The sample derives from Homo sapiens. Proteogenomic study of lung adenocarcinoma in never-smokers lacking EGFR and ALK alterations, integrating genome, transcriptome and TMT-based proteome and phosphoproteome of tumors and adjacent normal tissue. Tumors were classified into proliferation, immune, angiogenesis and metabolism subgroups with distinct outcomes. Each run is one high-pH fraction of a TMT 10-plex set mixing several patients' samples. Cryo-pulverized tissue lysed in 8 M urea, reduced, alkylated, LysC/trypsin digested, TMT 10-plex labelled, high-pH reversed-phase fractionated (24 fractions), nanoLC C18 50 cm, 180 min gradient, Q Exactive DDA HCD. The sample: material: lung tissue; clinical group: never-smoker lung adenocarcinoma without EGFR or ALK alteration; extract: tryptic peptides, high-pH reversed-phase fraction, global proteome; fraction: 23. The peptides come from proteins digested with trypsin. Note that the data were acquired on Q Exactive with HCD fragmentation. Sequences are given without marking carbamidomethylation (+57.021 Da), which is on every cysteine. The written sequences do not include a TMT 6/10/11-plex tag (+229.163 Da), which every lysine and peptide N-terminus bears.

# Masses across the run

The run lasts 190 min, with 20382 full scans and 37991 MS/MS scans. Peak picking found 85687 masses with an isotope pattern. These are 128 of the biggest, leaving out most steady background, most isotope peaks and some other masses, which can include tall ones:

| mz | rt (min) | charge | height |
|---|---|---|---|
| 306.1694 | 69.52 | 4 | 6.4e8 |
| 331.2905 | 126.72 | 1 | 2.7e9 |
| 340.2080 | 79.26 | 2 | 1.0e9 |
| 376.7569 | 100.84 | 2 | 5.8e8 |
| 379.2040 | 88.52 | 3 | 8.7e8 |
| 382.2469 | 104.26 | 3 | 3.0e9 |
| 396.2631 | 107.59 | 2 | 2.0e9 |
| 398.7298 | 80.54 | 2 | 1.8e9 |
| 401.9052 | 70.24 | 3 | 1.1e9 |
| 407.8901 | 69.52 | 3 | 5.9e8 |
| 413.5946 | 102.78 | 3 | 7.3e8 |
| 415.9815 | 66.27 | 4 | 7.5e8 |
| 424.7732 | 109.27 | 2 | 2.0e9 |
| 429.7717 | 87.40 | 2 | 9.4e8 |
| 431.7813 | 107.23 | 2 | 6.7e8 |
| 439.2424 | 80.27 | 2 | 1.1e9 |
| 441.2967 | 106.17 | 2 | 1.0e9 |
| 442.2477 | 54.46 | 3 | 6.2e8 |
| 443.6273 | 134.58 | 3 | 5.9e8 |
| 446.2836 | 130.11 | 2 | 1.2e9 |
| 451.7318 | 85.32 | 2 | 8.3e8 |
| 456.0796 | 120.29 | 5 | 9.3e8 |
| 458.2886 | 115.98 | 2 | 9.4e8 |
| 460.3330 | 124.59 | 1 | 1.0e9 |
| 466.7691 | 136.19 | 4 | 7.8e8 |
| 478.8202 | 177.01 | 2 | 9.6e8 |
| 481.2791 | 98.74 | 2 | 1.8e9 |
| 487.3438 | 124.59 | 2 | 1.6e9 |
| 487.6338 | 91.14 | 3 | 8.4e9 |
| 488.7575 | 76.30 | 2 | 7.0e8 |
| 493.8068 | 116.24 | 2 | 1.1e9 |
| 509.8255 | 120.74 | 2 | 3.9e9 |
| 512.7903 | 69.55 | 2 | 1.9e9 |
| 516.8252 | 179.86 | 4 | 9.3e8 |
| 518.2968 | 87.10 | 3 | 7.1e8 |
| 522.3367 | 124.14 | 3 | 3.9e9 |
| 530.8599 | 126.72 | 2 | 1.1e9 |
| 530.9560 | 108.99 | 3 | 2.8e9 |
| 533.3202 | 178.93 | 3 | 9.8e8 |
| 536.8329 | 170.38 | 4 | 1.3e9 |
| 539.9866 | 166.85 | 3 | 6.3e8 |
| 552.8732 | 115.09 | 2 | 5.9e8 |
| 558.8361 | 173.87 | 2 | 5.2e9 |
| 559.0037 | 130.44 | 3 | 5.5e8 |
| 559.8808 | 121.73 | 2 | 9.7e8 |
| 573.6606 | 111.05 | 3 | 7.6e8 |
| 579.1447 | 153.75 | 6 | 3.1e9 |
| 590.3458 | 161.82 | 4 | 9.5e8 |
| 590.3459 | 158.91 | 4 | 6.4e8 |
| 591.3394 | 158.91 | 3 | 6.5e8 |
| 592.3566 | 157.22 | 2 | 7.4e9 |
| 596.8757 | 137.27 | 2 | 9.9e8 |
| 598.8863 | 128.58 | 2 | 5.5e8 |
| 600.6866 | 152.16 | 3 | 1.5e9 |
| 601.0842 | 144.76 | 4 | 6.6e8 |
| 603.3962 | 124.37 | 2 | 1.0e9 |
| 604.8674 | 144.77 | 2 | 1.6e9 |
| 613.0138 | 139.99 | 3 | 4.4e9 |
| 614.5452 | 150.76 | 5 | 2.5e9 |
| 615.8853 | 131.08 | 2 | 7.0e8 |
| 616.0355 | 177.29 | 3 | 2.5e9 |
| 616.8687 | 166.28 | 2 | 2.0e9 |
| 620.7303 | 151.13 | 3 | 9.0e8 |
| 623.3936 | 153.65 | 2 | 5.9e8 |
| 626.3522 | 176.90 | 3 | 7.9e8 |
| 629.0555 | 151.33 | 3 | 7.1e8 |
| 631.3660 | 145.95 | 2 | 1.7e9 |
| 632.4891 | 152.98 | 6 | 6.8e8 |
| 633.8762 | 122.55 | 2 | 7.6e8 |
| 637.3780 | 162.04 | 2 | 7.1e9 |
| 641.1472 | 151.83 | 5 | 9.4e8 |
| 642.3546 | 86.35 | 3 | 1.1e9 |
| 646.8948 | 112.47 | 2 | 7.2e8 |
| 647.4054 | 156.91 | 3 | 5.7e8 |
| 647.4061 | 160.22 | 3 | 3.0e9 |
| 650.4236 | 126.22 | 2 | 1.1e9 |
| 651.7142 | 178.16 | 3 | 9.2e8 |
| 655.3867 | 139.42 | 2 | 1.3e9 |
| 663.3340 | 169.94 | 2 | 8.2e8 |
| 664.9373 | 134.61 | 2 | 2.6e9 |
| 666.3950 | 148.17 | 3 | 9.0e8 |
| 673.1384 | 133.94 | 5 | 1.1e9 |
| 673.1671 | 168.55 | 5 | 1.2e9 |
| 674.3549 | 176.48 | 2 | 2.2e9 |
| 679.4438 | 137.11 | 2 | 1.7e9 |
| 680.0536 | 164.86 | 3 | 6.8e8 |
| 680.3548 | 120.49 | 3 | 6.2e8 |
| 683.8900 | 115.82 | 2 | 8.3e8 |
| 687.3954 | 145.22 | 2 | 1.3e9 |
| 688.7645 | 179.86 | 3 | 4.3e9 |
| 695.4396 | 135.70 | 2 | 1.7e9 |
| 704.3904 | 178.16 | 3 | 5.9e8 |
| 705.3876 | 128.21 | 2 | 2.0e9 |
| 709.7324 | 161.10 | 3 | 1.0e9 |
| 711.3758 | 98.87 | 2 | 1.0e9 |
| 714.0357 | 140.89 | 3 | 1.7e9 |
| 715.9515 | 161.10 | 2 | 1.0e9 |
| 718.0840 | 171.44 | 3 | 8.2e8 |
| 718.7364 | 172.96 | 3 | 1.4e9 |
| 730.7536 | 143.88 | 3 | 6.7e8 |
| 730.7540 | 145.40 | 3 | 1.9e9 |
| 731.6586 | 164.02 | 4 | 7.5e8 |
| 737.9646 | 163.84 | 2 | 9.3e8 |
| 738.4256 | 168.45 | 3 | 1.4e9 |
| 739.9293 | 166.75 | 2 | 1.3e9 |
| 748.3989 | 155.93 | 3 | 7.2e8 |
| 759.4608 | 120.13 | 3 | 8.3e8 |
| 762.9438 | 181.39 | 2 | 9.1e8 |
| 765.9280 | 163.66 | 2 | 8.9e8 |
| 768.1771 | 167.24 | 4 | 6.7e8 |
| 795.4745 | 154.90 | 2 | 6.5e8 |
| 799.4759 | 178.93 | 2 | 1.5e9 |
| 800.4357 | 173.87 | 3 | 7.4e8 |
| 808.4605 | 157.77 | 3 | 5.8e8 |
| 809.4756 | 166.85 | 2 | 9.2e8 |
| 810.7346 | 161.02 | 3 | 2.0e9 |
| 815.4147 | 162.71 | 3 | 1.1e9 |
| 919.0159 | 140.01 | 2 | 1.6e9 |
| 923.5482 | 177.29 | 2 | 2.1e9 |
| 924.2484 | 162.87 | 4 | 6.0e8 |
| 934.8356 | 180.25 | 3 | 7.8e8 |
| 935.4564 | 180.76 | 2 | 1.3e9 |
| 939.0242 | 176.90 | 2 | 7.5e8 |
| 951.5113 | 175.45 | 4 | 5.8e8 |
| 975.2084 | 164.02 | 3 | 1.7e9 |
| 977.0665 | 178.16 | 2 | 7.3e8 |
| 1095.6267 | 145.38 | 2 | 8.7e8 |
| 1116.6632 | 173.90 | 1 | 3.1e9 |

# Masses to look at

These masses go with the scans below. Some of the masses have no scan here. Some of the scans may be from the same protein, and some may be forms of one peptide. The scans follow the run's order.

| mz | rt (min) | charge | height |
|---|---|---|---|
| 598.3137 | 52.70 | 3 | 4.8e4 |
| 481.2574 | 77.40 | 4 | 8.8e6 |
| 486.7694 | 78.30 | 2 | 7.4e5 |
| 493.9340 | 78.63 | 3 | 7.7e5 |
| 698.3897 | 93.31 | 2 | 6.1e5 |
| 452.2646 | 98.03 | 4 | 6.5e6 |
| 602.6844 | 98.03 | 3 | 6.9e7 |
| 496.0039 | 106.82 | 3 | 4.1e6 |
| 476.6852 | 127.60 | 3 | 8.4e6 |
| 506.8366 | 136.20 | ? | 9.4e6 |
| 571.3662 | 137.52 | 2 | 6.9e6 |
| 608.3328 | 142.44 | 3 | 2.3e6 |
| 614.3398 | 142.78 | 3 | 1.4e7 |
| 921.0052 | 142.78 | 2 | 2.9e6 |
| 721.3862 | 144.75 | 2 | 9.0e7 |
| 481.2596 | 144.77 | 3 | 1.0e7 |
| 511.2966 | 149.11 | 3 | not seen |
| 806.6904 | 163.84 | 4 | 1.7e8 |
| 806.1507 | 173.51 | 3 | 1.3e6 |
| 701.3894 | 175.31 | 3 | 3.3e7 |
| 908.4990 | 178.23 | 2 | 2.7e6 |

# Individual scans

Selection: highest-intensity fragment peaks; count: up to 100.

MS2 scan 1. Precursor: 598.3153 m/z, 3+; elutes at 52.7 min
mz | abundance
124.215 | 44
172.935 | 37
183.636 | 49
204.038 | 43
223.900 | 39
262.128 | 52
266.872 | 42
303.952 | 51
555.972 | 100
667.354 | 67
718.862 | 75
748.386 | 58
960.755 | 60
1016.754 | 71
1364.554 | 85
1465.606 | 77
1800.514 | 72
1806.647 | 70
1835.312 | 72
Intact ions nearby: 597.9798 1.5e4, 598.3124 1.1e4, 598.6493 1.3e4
Ion assignments: no assignments
Best hit: unassigned

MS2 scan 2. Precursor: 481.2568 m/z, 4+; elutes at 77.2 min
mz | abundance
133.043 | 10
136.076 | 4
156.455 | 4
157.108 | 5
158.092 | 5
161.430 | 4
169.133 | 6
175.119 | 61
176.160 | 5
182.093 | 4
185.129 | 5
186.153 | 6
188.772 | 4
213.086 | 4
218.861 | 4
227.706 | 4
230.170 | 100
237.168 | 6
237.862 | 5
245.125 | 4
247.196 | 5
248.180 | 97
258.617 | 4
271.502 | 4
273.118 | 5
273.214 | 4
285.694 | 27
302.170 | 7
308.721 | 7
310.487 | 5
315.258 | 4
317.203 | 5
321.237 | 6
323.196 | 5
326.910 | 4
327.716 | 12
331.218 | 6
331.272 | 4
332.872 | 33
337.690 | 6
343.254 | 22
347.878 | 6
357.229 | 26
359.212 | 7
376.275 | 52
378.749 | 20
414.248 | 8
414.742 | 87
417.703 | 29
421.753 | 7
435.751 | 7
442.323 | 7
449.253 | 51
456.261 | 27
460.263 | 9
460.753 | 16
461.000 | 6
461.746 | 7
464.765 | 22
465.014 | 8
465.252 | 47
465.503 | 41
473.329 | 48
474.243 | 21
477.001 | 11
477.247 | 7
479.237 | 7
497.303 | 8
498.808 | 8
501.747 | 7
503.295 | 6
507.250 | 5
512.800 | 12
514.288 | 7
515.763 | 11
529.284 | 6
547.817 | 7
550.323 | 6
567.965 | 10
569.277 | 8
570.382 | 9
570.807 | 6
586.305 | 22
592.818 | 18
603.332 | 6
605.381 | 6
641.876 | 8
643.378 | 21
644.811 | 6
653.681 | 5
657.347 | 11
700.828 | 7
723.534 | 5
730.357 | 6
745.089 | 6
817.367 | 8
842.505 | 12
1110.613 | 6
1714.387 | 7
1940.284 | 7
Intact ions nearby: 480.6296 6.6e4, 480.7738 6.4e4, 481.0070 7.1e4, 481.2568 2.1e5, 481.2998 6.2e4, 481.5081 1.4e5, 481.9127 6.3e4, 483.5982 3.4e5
Ion assignments: {"y1 +R": 175.119, "y2 +R": 331.218, "y5 +GNT": 603.332, "y5++": 302.170, "y6++ +A": 337.690, "y7++ +C": 417.703, "y8++ +L": 474.243, "b1 +I": 343.254, "b2 +V": 442.323, "b4++ +RD": 357.229, "b5++ +D": 414.742, "y1-H2O": 157.108, "y1-NH3": 158.092, "y4-NH3": 529.284, "y5-NH3": 586.305, "y6-NH3": 657.347, "y7-NH3": 817.367, "a1": 315.258, "precursor-CH4SO++++": 465.252, "precursor-NH3++++": 477.001, "internal GNT": 273.118, "Imm-C(cam)": 133.043, "whole tag": 230.170, "precursor-CH4SO++++ isotope": 465.503, "precursor-NH3++++ isotope": 477.247}
Best hit: IVRDDM[Oxidation]LCAGNTRR (90%)
Source protein: Tryptase beta-2 (TPSB2, P20231) (or a close relative)

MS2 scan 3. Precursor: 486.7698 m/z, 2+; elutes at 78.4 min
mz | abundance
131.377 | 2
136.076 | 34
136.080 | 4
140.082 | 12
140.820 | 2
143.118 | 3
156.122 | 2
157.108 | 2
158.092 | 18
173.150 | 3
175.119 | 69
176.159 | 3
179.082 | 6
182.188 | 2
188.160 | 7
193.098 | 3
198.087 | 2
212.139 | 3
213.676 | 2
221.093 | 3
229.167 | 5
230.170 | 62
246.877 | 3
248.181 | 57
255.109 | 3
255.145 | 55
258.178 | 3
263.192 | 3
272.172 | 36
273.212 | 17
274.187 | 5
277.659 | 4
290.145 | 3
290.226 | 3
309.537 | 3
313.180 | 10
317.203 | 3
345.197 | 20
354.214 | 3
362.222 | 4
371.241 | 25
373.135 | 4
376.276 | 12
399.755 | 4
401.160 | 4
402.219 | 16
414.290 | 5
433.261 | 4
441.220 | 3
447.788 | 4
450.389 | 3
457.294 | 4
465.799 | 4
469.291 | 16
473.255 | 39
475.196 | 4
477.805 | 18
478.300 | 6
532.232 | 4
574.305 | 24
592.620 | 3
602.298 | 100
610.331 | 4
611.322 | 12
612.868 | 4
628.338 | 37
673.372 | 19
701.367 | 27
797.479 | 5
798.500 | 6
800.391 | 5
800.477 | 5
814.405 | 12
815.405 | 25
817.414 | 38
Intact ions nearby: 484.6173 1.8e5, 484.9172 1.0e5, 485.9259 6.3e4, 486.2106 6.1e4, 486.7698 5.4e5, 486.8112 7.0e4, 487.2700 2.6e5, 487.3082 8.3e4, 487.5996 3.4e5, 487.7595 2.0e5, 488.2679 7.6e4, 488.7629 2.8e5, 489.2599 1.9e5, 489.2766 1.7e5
Ion assignments: {"y1 +R": 175.119, "y2 +P": 272.172, "y3 +V": 371.241, "y6 +EAG": 628.338, "b1 +D": 345.197, "b4 +EAG": 602.298, "b5 +V": 701.367, "y1-H2O": 157.108, "y1-NH3": 158.092, "y2-NH3": 255.145, "y3-NH3": 354.214, "y6-H2O": 610.331, "a1": 317.203, "a4": 574.305, "a5": 673.372, "whole tag": 230.170}
Best hit: DEAGVPR (30%)
Source protein: Glutamine-rich protein 2 (QRICH2, Q9H0J4), if the peptide is right

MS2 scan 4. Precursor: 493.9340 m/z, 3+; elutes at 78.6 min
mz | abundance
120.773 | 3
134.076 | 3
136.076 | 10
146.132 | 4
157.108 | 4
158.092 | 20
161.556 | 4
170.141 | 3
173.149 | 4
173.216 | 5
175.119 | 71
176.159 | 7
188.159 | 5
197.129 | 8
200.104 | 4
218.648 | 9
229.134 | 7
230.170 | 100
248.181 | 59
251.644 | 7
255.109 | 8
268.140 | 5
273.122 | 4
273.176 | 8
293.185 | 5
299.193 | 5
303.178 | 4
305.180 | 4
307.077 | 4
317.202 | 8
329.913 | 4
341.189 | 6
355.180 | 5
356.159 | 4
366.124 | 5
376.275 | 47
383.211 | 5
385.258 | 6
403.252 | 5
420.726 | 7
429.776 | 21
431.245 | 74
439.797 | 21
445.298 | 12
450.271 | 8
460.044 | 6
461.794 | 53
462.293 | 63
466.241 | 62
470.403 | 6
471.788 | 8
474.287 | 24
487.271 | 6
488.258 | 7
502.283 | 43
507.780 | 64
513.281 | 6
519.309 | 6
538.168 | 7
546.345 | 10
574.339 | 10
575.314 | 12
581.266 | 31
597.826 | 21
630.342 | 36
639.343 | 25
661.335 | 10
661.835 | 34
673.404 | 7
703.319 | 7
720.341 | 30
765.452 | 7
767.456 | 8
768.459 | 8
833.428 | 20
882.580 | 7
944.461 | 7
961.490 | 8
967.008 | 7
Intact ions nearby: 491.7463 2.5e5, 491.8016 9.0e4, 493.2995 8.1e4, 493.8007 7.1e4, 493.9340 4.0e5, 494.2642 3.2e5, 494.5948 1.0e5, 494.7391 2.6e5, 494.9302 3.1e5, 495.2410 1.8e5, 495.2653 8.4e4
Ion assignments: {"y1 +R": 175.119, "y2 +Q": 303.178, "y3 +Y": 466.241, "y4 +D": 581.266, "b1 +S": 317.202, "b2 +N": 431.245, "b3 +A": 502.283, "b4 +Q": 630.342, "b6++ +IR": 450.271, "b7++ +D": 507.780, "y1-H2O": 157.108, "y1-NH3": 158.092, "y5-NH3": 720.341, "y6-NH3": 833.428, "y7-NH3": 961.490, "a2": 403.252, "a3": 474.287, "precursor-NH3+++": 488.258, "internal AQ": 200.104, "internal QIRD": 513.281, "Imm-Y": 136.076, "whole tag": 230.170}
Best hit: SNAQIRDYQR (99%)
Source protein: FERM, ARHGEF and pleckstrin domain-containing protein 1 (FARP1, Q9Y4F1)

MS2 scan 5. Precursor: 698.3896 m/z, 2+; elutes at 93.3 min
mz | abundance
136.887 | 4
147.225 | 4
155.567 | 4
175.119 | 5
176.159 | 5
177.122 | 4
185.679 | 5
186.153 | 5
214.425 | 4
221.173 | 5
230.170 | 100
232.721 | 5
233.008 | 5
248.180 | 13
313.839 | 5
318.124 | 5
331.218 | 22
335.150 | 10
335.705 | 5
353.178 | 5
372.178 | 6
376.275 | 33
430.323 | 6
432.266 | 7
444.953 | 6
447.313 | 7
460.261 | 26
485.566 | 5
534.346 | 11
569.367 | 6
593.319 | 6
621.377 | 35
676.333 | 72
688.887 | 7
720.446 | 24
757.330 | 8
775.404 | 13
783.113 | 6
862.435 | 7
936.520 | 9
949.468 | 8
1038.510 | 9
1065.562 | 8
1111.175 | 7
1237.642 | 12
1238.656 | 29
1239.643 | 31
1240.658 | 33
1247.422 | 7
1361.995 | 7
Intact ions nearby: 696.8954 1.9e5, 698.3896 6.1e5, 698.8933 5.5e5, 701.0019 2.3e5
Ion assignments: {"y1 +K": 376.275, "y2 +A": 447.313, "y3 +S": 534.346, "y4 +S": 621.377, "y5 +V": 720.446, "y7 +TD": 936.520, "y8 +E": 1065.562, "b1 +T": 331.218, "b2 +E": 460.261, "b4 +TD": 676.333, "b5 +V": 775.404, "b6 +S": 862.435, "b7 +S": 949.468, "a2": 432.266, "whole tag": 230.170}
Best hit: TETDVSSAK (99%)
Source protein: Microtubule-associated protein 4 (MAP4, P27816)

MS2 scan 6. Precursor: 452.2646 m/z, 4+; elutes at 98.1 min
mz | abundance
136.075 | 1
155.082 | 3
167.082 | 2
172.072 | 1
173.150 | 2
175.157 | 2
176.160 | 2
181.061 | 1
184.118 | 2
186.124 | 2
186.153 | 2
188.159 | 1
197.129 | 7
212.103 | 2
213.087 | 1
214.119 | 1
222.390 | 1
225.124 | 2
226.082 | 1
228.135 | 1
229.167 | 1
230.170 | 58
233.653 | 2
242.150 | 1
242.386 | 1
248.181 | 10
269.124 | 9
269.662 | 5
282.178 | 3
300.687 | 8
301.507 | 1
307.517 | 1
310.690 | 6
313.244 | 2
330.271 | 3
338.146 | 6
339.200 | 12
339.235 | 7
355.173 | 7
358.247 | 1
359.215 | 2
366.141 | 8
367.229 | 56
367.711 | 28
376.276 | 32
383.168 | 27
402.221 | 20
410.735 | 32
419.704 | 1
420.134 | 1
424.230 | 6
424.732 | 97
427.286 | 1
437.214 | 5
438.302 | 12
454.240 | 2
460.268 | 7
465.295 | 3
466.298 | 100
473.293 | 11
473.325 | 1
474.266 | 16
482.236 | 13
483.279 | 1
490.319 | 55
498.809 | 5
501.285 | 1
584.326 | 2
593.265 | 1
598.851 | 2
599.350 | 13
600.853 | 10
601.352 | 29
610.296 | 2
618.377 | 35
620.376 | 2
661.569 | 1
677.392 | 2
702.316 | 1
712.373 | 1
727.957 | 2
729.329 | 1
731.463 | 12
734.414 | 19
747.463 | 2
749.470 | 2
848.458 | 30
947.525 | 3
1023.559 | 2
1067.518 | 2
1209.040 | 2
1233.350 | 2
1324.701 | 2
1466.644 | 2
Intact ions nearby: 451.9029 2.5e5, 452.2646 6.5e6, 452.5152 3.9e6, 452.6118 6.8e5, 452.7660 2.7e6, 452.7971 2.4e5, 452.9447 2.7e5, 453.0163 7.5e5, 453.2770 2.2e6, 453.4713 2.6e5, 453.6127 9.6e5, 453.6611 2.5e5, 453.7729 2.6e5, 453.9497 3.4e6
Ion assignments: {"y1 +K": 376.276, "y2 +N": 490.319, "y3 +Q": 618.377, "y4 +I": 731.463, "b1 +H": 367.229, "b1++": 184.118, "b2 +V": 466.298, "b2++": 233.653, "b3++ +P": 282.178, "b4 +G": 620.376, "b4++": 310.690, "b5 +G": 677.392, "b5++": 339.200, "b6 +G": 734.414, "b6++": 367.711, "b7 +N": 848.458, "b7++": 424.732, "b8 +V": 947.525, "b8++": 474.266, "y2-NH3": 473.293, "y3-NH3": 601.352, "a1": 339.235, "a2": 438.302, "internal PG": 155.082, "internal GN": 172.072, "internal NV-CO": 186.124, "internal VP": 197.129, "internal PGG": 212.103, "internal NV": 214.119, "internal VQ": 228.135, "internal QI": 242.150, "internal PGGG": 269.124, "internal PGGGN": 383.168, "internal PGGGNV": 482.236, "whole tag": 230.170}
Best hit: HVPGGGNVQIQNK (99%)
Source protein: Microtubule-associated protein 4 (MAP4, P27816)

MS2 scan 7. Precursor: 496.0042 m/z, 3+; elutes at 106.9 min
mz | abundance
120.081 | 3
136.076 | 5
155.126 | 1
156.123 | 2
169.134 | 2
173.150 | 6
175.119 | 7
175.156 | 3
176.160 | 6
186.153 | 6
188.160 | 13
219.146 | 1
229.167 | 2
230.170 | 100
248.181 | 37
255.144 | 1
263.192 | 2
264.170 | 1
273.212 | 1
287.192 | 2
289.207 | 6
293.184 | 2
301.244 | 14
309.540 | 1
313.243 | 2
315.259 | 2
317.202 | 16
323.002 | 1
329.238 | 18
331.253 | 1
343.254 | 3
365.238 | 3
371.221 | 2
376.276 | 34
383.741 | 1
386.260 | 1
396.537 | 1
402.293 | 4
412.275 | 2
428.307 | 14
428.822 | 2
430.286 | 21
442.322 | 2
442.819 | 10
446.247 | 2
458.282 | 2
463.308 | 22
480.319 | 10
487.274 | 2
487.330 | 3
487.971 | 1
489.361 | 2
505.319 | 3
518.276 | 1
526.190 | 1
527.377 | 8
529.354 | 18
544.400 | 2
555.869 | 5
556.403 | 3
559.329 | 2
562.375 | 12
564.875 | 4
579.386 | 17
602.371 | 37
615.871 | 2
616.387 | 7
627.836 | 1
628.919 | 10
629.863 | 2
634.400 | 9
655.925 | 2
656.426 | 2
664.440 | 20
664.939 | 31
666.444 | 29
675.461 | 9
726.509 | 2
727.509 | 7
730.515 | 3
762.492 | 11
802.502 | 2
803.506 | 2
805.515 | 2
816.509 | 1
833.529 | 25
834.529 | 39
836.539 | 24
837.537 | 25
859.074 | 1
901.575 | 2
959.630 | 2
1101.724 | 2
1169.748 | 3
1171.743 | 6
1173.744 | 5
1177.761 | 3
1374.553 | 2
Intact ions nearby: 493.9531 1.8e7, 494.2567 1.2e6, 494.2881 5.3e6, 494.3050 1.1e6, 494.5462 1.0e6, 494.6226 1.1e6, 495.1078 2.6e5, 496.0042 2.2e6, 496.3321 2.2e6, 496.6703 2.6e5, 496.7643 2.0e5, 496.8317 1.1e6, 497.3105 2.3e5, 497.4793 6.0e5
Ion assignments: {"y1 +K": 376.276, "y2 +E": 505.319, "y3 +P": 602.371, "y4 +K": 959.630, "y4++": 480.319, "y6++ +VV": 579.386, "b1 +V": 329.238, "b2 +V": 428.307, "b3 +V": 527.377, "b4++ +K": 442.819, "b6++ +PE": 555.869, "a1": 301.244, "internal VVK": 556.403, "whole tag": 230.170}
Best hit: VVVKPEK (99%)
Source protein: Protein PRRC2C (PRRC2C, Q9Y520)

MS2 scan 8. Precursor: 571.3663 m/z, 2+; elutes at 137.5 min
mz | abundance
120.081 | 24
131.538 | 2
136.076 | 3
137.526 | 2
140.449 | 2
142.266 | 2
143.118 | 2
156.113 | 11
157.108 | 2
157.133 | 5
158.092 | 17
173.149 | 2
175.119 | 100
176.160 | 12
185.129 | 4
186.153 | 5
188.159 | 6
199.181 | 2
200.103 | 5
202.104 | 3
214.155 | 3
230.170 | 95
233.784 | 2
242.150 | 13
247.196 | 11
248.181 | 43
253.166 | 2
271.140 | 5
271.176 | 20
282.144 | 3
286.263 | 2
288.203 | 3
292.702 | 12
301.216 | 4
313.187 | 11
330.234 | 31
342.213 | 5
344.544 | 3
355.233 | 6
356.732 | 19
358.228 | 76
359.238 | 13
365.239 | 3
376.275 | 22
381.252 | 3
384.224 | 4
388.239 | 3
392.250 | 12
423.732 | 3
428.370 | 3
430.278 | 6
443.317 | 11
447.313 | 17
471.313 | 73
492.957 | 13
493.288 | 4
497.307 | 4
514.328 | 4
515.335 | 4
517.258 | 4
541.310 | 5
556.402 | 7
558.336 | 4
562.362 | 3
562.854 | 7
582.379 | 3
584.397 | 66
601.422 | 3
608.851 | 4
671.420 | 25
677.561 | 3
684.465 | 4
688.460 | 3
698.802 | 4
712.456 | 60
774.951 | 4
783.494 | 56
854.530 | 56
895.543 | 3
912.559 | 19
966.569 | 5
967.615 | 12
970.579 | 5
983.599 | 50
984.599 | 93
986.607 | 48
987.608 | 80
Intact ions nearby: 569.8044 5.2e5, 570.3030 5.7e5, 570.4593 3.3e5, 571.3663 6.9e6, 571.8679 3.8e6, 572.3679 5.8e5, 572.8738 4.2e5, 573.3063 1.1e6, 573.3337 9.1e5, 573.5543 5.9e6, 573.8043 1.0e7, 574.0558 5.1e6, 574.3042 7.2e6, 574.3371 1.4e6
Ion assignments: {"y1 +R": 175.119, "y2 +L": 288.203, "y3 +A": 359.238, "y4 +A": 430.278, "y5 +Q": 558.336, "y6 +L": 671.420, "b1 +Q": 358.228, "b2 +L": 471.313, "b3 +L": 584.397, "b4 +Q": 712.456, "b5 +A": 783.494, "b6 +A": 854.530, "b7 +L": 967.615, "y1-H2O": 157.108, "y1-NH3": 158.092, "y2-NH3": 271.176, "y3-NH3": 342.213, "y5-NH3": 541.310, "a1": 330.234, "a2": 443.317, "a3": 556.402, "a4": 684.465, "precursor-H2O++": 562.362, "precursor-NH3++": 562.854, "internal AL-CO": 157.133, "internal AL": 185.129, "internal QA": 200.103, "internal LQ-CO": 214.155, "internal LQ": 242.150, "internal QAA": 271.140, "internal LQA": 313.187, "internal LLQ": 355.233, "internal LQAA": 384.224, "whole tag": 230.170}
Best hit: QLLQAALR (99%)
Source protein: Coiled-coil and C2 domain-containing protein 1A (CC2D1A, Q6P1N0)

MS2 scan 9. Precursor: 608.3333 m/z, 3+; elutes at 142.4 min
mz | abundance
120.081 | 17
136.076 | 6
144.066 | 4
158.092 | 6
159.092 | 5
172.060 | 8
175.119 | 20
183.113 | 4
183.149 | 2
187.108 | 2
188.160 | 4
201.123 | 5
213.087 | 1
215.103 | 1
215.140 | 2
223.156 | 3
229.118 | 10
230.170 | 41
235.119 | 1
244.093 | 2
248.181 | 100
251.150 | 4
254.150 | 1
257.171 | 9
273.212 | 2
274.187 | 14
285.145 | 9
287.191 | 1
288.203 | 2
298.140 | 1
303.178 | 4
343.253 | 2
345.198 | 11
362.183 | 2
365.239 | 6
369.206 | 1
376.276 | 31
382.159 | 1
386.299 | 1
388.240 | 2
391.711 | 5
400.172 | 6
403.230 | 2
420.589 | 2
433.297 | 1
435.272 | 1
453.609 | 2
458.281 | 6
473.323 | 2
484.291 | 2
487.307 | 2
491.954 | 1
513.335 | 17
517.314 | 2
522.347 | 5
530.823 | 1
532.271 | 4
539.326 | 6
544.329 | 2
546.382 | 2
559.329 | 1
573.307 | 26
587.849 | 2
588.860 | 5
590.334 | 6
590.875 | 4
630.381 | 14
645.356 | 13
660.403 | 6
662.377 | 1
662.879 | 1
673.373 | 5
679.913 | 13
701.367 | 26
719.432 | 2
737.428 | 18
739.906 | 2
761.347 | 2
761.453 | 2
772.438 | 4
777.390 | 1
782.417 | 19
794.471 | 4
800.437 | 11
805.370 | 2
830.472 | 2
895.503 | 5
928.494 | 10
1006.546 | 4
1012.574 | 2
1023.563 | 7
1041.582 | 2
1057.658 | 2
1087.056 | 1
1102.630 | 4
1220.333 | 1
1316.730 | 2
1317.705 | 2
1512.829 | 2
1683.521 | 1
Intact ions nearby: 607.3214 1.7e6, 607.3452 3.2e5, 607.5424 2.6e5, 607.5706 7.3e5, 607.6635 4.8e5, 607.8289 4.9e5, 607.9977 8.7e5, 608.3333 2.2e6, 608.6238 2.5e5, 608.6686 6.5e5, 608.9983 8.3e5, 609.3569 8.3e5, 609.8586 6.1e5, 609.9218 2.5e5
Ion assignments: {"y1 +R": 175.119, "y2 +V": 274.187, "y3 +E": 403.230, "y4 +E": 532.271, "y5 +L": 645.356, "y6 +H": 782.417, "y6++": 391.711, "y7 +L": 895.503, "y8 +Q": 1023.563, "y12++": 739.906, "b1 +D": 345.198, "b2 +L": 458.281, "b3 +D": 573.307, "b4 +Q": 701.367, "b5 +V": 800.437, "b6 +Q": 928.494, "b7 +L": 1041.582, "y1-NH3": 158.092, "a4": 673.373, "a5": 772.438, "whole tag": 230.170}
Best hit: DLDQVQLHLEEVR (99%)
Source protein: Ventricular zone-expressed PH domain-containing protein homolog 1 (VEPH1, Q14D04)

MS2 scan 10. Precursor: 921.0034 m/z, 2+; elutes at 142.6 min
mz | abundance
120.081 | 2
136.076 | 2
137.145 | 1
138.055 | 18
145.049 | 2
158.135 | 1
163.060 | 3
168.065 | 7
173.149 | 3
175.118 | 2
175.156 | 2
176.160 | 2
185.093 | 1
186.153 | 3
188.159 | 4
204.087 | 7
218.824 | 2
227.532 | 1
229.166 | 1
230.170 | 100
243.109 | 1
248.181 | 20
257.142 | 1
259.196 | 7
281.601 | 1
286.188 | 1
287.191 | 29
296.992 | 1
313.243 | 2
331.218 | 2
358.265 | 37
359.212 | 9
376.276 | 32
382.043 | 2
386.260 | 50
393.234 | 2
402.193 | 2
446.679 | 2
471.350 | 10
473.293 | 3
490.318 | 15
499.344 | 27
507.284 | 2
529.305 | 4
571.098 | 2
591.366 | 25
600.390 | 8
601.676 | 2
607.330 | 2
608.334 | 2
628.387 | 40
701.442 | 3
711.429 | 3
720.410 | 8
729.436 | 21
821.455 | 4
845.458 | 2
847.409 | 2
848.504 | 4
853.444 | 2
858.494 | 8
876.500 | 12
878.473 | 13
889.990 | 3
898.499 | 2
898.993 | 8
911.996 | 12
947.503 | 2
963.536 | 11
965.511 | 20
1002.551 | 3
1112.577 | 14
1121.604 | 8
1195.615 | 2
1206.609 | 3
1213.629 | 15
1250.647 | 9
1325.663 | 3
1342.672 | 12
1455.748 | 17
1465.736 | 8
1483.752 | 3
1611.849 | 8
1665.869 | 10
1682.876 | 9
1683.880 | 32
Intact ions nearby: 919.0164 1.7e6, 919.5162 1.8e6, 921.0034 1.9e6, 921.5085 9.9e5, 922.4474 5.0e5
Ion assignments: {"y1 +K": 376.276, "y2 +N": 490.318, "y3 +T": 591.366, "y4 +E": 720.410, "y5 +T": 821.455, "y6 +G": 878.473, "y7 +S": 965.511, "y8 +F": 1112.577, "y9 +T": 1213.629, "y10 +E": 1342.672, "y11 +L": 1455.748, "b1 +G": 287.191, "b2 +V": 386.260, "b3 +L": 499.344, "b4 +E": 628.387, "b5 +T": 729.436, "b6 +F": 876.500, "b7 +S": 963.536, "b9 +GT": 1121.604, "b10 +E": 1250.647, "b12 +TN": 1465.736, "y2-NH3": 473.293, "y7-H2O": 947.503, "y9-H2O": 1195.615, "b5-H2O": 711.429, "b6-H2O": 858.494, "b8-H2O": 1002.551, "a1": 259.196, "a2": 358.265, "a3": 471.350, "a4": 600.390, "a5": 701.442, "a6": 848.504, "precursor-H2O++": 911.996, "Imm-F": 120.081, "whole tag": 230.170}
Best hit: GVLETFSGTETNK (99%)
Source protein: GTP:AMP phosphotransferase AK3, mitochondrial (AK3, Q9UIJ7)

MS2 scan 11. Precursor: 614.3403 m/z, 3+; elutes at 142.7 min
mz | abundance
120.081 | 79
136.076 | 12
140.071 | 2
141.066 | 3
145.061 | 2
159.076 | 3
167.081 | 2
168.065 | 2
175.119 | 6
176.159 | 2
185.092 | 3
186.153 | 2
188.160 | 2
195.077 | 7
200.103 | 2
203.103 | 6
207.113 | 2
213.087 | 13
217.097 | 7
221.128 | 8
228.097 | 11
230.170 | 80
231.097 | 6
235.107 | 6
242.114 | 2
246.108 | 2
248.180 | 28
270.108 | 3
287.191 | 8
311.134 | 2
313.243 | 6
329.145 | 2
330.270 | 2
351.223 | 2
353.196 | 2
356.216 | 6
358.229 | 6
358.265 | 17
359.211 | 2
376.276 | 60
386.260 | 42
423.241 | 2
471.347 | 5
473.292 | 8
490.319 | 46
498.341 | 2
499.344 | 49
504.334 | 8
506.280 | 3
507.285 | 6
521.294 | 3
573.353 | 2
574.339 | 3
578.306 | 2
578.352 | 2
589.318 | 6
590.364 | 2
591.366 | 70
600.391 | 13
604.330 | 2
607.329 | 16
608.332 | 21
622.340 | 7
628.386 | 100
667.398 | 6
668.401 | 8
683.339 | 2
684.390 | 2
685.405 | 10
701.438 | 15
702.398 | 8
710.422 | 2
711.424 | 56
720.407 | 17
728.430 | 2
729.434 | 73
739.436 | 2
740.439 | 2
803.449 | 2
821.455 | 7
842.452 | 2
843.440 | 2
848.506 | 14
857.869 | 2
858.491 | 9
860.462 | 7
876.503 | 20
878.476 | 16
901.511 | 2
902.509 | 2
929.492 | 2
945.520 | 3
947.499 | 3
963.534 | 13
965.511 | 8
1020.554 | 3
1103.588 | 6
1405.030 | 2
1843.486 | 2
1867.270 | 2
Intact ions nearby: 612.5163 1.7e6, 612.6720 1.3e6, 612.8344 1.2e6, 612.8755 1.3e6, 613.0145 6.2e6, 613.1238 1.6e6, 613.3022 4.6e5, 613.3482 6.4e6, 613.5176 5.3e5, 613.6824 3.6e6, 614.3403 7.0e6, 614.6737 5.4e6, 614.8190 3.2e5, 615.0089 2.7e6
Same neutral mass as scan 10, at another charge and at about the same time. Shared peaks include scan 10's b7, y1, y2, y3, y4, y5, y6 and y7.
Ion assignments: {"y1 +K": 376.276, "y2 +N": 490.319, "y3 +T": 591.366, "y4 +E": 720.407, "y5 +T": 821.455, "y6 +G": 878.476, "y7 +S": 965.511, "b1 +G": 287.191, "b2 +V": 386.260, "b3 +L": 499.344, "b4 +E": 628.386, "b5 +T": 729.434, "b6 +F": 876.503, "b7 +S": 963.534, "b8 +G": 1020.554, "y2-NH3": 473.292, "y3-H2O": 573.353, "y3-NH3": 574.339, "y4-H2O": 702.398, "y5-H2O": 803.449, "y6-H2O": 860.462, "y7-H2O": 947.499, "b5-H2O": 711.424, "b6-H2O": 858.491, "b7-H2O": 945.520, "b9-H2O": 1103.588, "a2": 358.265, "a3": 471.347, "a4": 600.391, "a5": 701.438, "a6": 848.506, "precursor-H2O+++": 608.332, "internal GT-H2O": 141.066, "internal SG": 145.061, "internal GT": 159.076, "internal ET-CO": 203.103, "internal FS-CO": 207.113, "internal ET-H2O": 213.087, "internal FS-H2O": 217.097, "internal SGT-H2O": 228.097, "internal ET": 231.097, "internal FS": 235.107, "internal SGT": 246.108, "Imm-F": 120.081, "whole tag": 230.170}
Best hit: GVLETFSGTETNK (99%)
Source protein: GTP:AMP phosphotransferase AK3, mitochondrial (AK3, Q9UIJ7)

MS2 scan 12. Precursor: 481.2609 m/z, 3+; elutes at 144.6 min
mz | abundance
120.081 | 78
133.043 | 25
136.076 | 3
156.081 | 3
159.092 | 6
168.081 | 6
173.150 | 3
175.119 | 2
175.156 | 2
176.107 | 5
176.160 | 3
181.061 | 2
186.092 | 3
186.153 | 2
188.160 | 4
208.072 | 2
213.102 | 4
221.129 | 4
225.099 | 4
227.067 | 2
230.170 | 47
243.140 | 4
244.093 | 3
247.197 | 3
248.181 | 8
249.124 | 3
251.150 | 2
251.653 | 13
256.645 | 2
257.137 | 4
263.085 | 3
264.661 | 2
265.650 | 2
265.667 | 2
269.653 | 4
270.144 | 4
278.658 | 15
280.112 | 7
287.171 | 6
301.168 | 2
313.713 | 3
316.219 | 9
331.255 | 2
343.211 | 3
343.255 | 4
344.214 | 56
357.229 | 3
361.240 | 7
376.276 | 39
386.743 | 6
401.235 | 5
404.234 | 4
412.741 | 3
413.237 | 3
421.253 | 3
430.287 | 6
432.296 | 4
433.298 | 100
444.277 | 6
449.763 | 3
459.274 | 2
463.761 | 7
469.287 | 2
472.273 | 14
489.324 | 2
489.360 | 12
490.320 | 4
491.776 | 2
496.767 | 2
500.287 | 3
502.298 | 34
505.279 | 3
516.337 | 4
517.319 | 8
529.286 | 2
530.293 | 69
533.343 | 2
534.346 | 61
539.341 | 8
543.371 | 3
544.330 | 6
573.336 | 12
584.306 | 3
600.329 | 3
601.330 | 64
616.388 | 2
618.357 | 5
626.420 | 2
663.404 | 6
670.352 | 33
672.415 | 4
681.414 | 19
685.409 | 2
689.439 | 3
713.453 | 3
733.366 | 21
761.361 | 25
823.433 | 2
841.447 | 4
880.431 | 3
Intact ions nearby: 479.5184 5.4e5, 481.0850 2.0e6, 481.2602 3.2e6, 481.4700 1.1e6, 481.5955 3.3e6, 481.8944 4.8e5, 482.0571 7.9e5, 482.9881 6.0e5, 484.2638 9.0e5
Ion assignments: {"y1 +K": 376.276, "y2 +G": 433.298, "y3 +T": 534.346, "y4 +F": 681.414, "y5 +C": 841.447, "b1 +N": 344.214, "b2 +W": 530.293, "b3 +A": 601.330, "b4 +C": 761.361, "y3-H2O": 516.337, "y3-NH3": 517.319, "y4-H2O": 663.404, "y5-H2O": 823.433, "b3-NH3": 584.306, "a1": 316.219, "a2": 502.298, "a3": 573.336, "a4": 733.366, "internal FT-CO": 221.129, "internal FT": 249.124, "Imm-F": 120.081, "Imm-C(cam)": 133.043, "Imm-W": 159.092, "whole tag": 230.170}
Best hit: NWACFTGK (99%)
Source protein: Dipeptidyl peptidase 1 (CTSC, P53634)

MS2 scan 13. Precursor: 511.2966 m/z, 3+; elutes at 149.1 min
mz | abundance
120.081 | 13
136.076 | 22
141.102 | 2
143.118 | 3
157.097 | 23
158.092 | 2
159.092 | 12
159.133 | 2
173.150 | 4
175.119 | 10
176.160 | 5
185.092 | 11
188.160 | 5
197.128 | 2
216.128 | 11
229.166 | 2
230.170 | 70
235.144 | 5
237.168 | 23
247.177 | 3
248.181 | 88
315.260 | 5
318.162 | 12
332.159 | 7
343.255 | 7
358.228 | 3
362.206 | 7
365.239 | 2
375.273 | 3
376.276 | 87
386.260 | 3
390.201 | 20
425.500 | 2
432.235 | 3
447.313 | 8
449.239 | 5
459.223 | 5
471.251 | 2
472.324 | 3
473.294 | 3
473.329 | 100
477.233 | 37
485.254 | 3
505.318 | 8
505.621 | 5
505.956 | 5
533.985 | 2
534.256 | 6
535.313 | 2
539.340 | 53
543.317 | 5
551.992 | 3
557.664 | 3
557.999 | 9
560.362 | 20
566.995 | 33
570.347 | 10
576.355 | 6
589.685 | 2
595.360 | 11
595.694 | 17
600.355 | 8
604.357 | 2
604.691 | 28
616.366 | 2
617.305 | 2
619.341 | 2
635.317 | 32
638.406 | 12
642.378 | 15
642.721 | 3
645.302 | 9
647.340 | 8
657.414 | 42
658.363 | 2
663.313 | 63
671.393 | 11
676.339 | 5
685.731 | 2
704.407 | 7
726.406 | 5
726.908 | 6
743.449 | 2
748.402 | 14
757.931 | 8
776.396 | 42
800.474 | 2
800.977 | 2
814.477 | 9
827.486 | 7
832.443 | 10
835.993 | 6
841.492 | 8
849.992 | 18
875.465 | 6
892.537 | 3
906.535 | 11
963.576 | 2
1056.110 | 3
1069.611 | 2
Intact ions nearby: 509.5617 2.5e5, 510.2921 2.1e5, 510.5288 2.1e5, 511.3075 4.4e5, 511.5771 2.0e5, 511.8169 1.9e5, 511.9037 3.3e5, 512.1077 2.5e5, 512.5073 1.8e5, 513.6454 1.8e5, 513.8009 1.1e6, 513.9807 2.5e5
Ion assignments: {"y1 +K": 376.276, "y2 +P": 473.329, "y2++": 237.168, "y3 +S": 560.362, "y4 +P": 657.414, "b1 +C": 390.201, "b2 +S": 477.233, "b3 +W": 663.313, "b4 +L": 776.396, "b5 +V": 875.465, "b2-H2O": 459.223, "b3-H2O": 645.302, "a1": 362.206, "a2": 449.239, "a3": 635.317, "a4": 748.402, "precursor-NH3+++": 505.621, "internal PS-CO": 157.097, "internal PS": 185.092, "internal VP": 197.128, "Imm-W": 159.092, "whole tag": 230.170, "precursor-NH3+++ isotope": 505.956}
Best hit: CSWLVPSPK (99%)
Source protein: Inactive hydroxysteroid dehydrogenase-like protein 1 (HSDL1, Q3SXM5)

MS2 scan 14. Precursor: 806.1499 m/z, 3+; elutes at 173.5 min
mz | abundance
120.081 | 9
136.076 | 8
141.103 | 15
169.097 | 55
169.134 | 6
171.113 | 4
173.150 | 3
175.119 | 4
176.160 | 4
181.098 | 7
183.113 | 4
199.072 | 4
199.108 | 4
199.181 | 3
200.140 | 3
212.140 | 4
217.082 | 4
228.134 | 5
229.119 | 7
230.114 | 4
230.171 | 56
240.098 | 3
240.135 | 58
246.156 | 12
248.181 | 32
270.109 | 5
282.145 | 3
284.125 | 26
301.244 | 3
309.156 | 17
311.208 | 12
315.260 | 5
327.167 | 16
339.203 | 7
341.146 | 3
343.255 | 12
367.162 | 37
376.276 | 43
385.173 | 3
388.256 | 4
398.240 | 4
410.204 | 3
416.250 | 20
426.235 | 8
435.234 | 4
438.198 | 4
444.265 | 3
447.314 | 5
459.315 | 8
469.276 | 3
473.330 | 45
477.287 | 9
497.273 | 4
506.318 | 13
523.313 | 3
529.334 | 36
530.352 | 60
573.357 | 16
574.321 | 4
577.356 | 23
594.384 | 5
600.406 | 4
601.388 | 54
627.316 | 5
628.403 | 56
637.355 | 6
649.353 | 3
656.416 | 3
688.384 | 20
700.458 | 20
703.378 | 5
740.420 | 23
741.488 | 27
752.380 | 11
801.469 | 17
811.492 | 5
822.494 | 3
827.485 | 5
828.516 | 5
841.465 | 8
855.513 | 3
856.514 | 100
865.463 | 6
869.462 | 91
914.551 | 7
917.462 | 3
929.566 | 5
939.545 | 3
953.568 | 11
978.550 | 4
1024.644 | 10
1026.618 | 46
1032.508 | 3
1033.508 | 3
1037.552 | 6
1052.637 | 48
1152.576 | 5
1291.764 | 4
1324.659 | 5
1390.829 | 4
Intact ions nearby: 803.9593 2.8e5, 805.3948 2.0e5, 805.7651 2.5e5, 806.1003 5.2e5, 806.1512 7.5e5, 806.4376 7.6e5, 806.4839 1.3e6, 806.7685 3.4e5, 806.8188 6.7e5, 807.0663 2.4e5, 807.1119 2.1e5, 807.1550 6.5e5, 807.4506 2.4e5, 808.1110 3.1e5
Ion assignments: {"y1 +K": 376.276, "y2 +P": 473.330, "y3 +G": 530.352, "y4 +A": 601.388, "y5 +V": 700.458, "y6 +Q": 828.516, "y7 +T": 929.566, "y8 +P": 1026.618, "b1 +W": 416.250, "b2 +L": 529.334, "b3 +V": 628.403, "b4 +I": 741.488, "b5 +D": 856.514, "b6 +P": 953.568, "b7 +V": 1052.637, "b10 +PAA": 1291.764, "b11 +V": 1390.829, "y6-NH3": 811.492, "a1": 388.256, "a3": 600.406, "a7": 1024.644, "internal PA-CO": 141.103, "internal PA": 169.097, "internal AV": 171.113, "internal PT-H2O": 181.098, "internal PT": 199.108, "internal QV-CO": 200.140, "internal QV": 228.134, "internal ID": 229.119, "internal TQ": 230.114, "internal PAA": 240.135, "internal PTQ-H2O": 309.156, "internal PTQ": 327.167, "internal VPAA": 339.203, "internal VPTQ": 426.235, "internal PTQVA": 497.273, "whole tag": 230.171}
Best hit: WLVIDPVPAAVPTQVAGPK (99%)
Source protein: Coiled-coil and C2 domain-containing protein 1A (CC2D1A, Q6P1N0)
Further peaks fit a co-eluting peptide: LYAYEPADTALLLDNM[Oxidation]K, charge 3, m/z 805.77; its peaks: b2 506.318, y2 523.313, b3 577.356, y3 637.355, b4 740.420, y4 752.380, y5 865.463, b5 869.462, y6 978.550, b7 1037.552, b8 1152.576, b10 1324.659

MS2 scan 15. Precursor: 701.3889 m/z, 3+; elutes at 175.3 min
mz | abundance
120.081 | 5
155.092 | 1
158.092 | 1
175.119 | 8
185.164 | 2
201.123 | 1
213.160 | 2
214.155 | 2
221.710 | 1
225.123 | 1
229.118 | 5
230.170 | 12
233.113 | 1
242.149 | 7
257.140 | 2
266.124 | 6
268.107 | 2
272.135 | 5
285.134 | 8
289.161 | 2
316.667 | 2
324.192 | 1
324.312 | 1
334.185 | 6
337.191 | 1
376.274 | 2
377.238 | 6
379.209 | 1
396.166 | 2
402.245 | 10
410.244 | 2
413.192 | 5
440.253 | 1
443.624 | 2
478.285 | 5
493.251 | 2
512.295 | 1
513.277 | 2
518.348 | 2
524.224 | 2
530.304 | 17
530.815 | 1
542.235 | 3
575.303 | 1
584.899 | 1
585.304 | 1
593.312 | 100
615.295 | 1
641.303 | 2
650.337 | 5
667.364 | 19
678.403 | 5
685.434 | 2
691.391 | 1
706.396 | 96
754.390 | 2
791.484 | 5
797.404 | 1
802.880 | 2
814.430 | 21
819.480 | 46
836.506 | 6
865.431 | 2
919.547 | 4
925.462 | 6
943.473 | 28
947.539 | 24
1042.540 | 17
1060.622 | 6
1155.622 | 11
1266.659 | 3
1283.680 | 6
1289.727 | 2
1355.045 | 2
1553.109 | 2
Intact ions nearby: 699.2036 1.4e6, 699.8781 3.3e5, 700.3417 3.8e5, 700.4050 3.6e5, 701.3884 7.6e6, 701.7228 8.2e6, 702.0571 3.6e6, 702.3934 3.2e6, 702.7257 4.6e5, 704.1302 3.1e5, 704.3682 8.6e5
Ion assignments: {"y1 +R": 175.119, "y2 +N": 289.161, "y3 +L": 402.245, "y4 +Q": 530.304, "y5 +H": 667.364, "y5++": 334.185, "y6 +F": 814.430, "y7 +E": 943.473, "y8 +V": 1042.540, "y9 +L": 1155.622, "y10 +Q": 1283.680, "b1 +F": 377.238, "b2 +T": 478.285, "b3 +D": 593.312, "b4 +L": 706.396, "b5 +L": 819.480, "b6 +Q": 947.539, "b7 +L": 1060.622, "y1-NH3": 158.092, "y2-NH3": 272.135, "y4-H2O": 512.295, "y4-NH3": 513.277, "y4-NH3++": 257.140, "y5-NH3": 650.337, "y6-NH3": 797.404, "y7-H2O": 925.462, "y10-NH3": 1266.659, "b3-H2O": 575.303, "a4": 678.403, "a5": 791.484, "a6": 919.547, "internal LV-CO": 185.164, "internal DL-CO": 201.123, "internal LV": 213.160, "internal LQ-CO": 214.155, "internal DL": 229.118, "internal LQ": 242.149, "internal HQ": 266.124, "internal FH": 285.134, "internal HQL": 379.209, "internal FHQ": 413.192, "internal HQLN": 493.251, "internal EFHQ": 542.235, "Imm-F": 120.081, "whole tag": 230.170}
Best hit: FTDLLQLVEFHQLNR (99%)
Source protein: Growth factor receptor-bound protein 7 (GRB7, Q14451)

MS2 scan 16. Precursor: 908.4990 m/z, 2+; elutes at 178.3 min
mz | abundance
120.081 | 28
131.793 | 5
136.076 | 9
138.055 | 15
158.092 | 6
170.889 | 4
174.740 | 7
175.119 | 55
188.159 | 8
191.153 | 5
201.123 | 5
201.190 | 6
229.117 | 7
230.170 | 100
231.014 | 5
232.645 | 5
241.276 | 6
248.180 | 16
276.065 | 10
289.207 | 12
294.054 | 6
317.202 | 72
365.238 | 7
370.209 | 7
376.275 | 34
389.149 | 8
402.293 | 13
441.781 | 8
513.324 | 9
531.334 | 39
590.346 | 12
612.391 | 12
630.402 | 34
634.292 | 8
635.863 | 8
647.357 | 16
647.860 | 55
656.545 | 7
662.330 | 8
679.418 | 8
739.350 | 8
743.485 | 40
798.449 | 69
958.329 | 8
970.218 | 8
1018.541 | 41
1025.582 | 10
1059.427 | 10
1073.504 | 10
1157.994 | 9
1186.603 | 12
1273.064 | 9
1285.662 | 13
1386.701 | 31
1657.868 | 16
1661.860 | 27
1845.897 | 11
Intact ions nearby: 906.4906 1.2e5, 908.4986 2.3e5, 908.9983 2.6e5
Ion assignments: {"y1 +R": 175.119, "y6": 798.449, "y8 +CD": 1073.504, "y10 +VI": 1285.662, "y11 +T": 1386.701, "b1 +S": 317.202, "b3 +IT": 531.334, "b4 +V": 630.402, "b5 +I": 743.485, "b7 +CD": 1018.541, "y1-NH3": 158.092, "b3-H2O": 513.324, "b4-H2O": 612.391, "a1": 289.207, "a2": 402.293, "internal TV": 201.123, "internal CD": 276.065, "internal ICD": 389.149, "Imm-F": 120.081, "Imm-Y": 136.076, "whole tag": 230.170}
Best hit: SITVICDFYSLIR (99%)
Source protein: Inactive hydroxysteroid dehydrogenase-like protein 1 (HSDL1, Q3SXM5)

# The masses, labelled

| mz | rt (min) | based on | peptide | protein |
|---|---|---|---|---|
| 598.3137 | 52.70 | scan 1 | no label | - |
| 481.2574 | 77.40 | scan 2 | IVRDDM[Oxidation]LCAGNTRR | TPSB2 (or a close relative) |
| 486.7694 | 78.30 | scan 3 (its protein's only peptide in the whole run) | DEAGVPR (only a guess) | QRICH2, if the peptide is right (rests on one peptide) |
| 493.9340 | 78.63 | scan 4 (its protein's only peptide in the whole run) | SNAQIRDYQR | FARP1 (rests on one peptide) |
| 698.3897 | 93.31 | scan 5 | TETDVSSAK | MAP4 |
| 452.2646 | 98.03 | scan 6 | HVPGGGNVQIQNK | MAP4 |
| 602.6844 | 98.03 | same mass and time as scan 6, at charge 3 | HVPGGGNVQIQNK | MAP4 |
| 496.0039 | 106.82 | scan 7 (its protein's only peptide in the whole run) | VVVKPEK | PRRC2C (rests on one peptide) |
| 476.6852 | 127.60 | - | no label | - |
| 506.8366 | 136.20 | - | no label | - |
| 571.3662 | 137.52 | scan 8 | QLLQAALR | CC2D1A |
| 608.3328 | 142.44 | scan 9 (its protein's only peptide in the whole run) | DLDQVQLHLEEVR | VEPH1 (rests on one peptide) |
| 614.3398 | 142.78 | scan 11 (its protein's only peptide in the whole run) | GVLETFSGTETNK | AK3 (rests on one peptide) |
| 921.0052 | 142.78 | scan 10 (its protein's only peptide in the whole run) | GVLETFSGTETNK | AK3 (rests on one peptide) |
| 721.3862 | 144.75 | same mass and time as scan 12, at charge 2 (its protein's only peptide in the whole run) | NWACFTGK | CTSC (rests on one peptide) |
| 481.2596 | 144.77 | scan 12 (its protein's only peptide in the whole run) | NWACFTGK | CTSC (rests on one peptide) |
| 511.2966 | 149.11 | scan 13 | CSWLVPSPK | HSDL1 |
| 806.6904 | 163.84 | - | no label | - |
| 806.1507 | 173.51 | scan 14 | WLVIDPVPAAVPTQVAGPK | CC2D1A |
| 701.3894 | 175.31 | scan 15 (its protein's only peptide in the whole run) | FTDLLQLVEFHQLNR | GRB7 (rests on one peptide) |
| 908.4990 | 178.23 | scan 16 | SITVICDFYSLIR | HSDL1 |

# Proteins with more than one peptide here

- Scans 5 and 6: 2 peptides of Microtubule-associated protein 4 (MAP4, P27816). These scans cover residues 324-332 and 1016-1028 of its 1152 residues.
- Scans 8 and 14: 2 peptides of Coiled-coil and C2 domain-containing protein 1A (CC2D1A, Q6P1N0). These scans cover residues 503-510 and 806-824 of its 951 residues.
- Scans 13 and 16: 2 peptides of Inactive hydroxysteroid dehydrogenase-like protein 1 (HSDL1, Q3SXM5). These scans cover residues 37-49 and 265-273 of its 330 residues.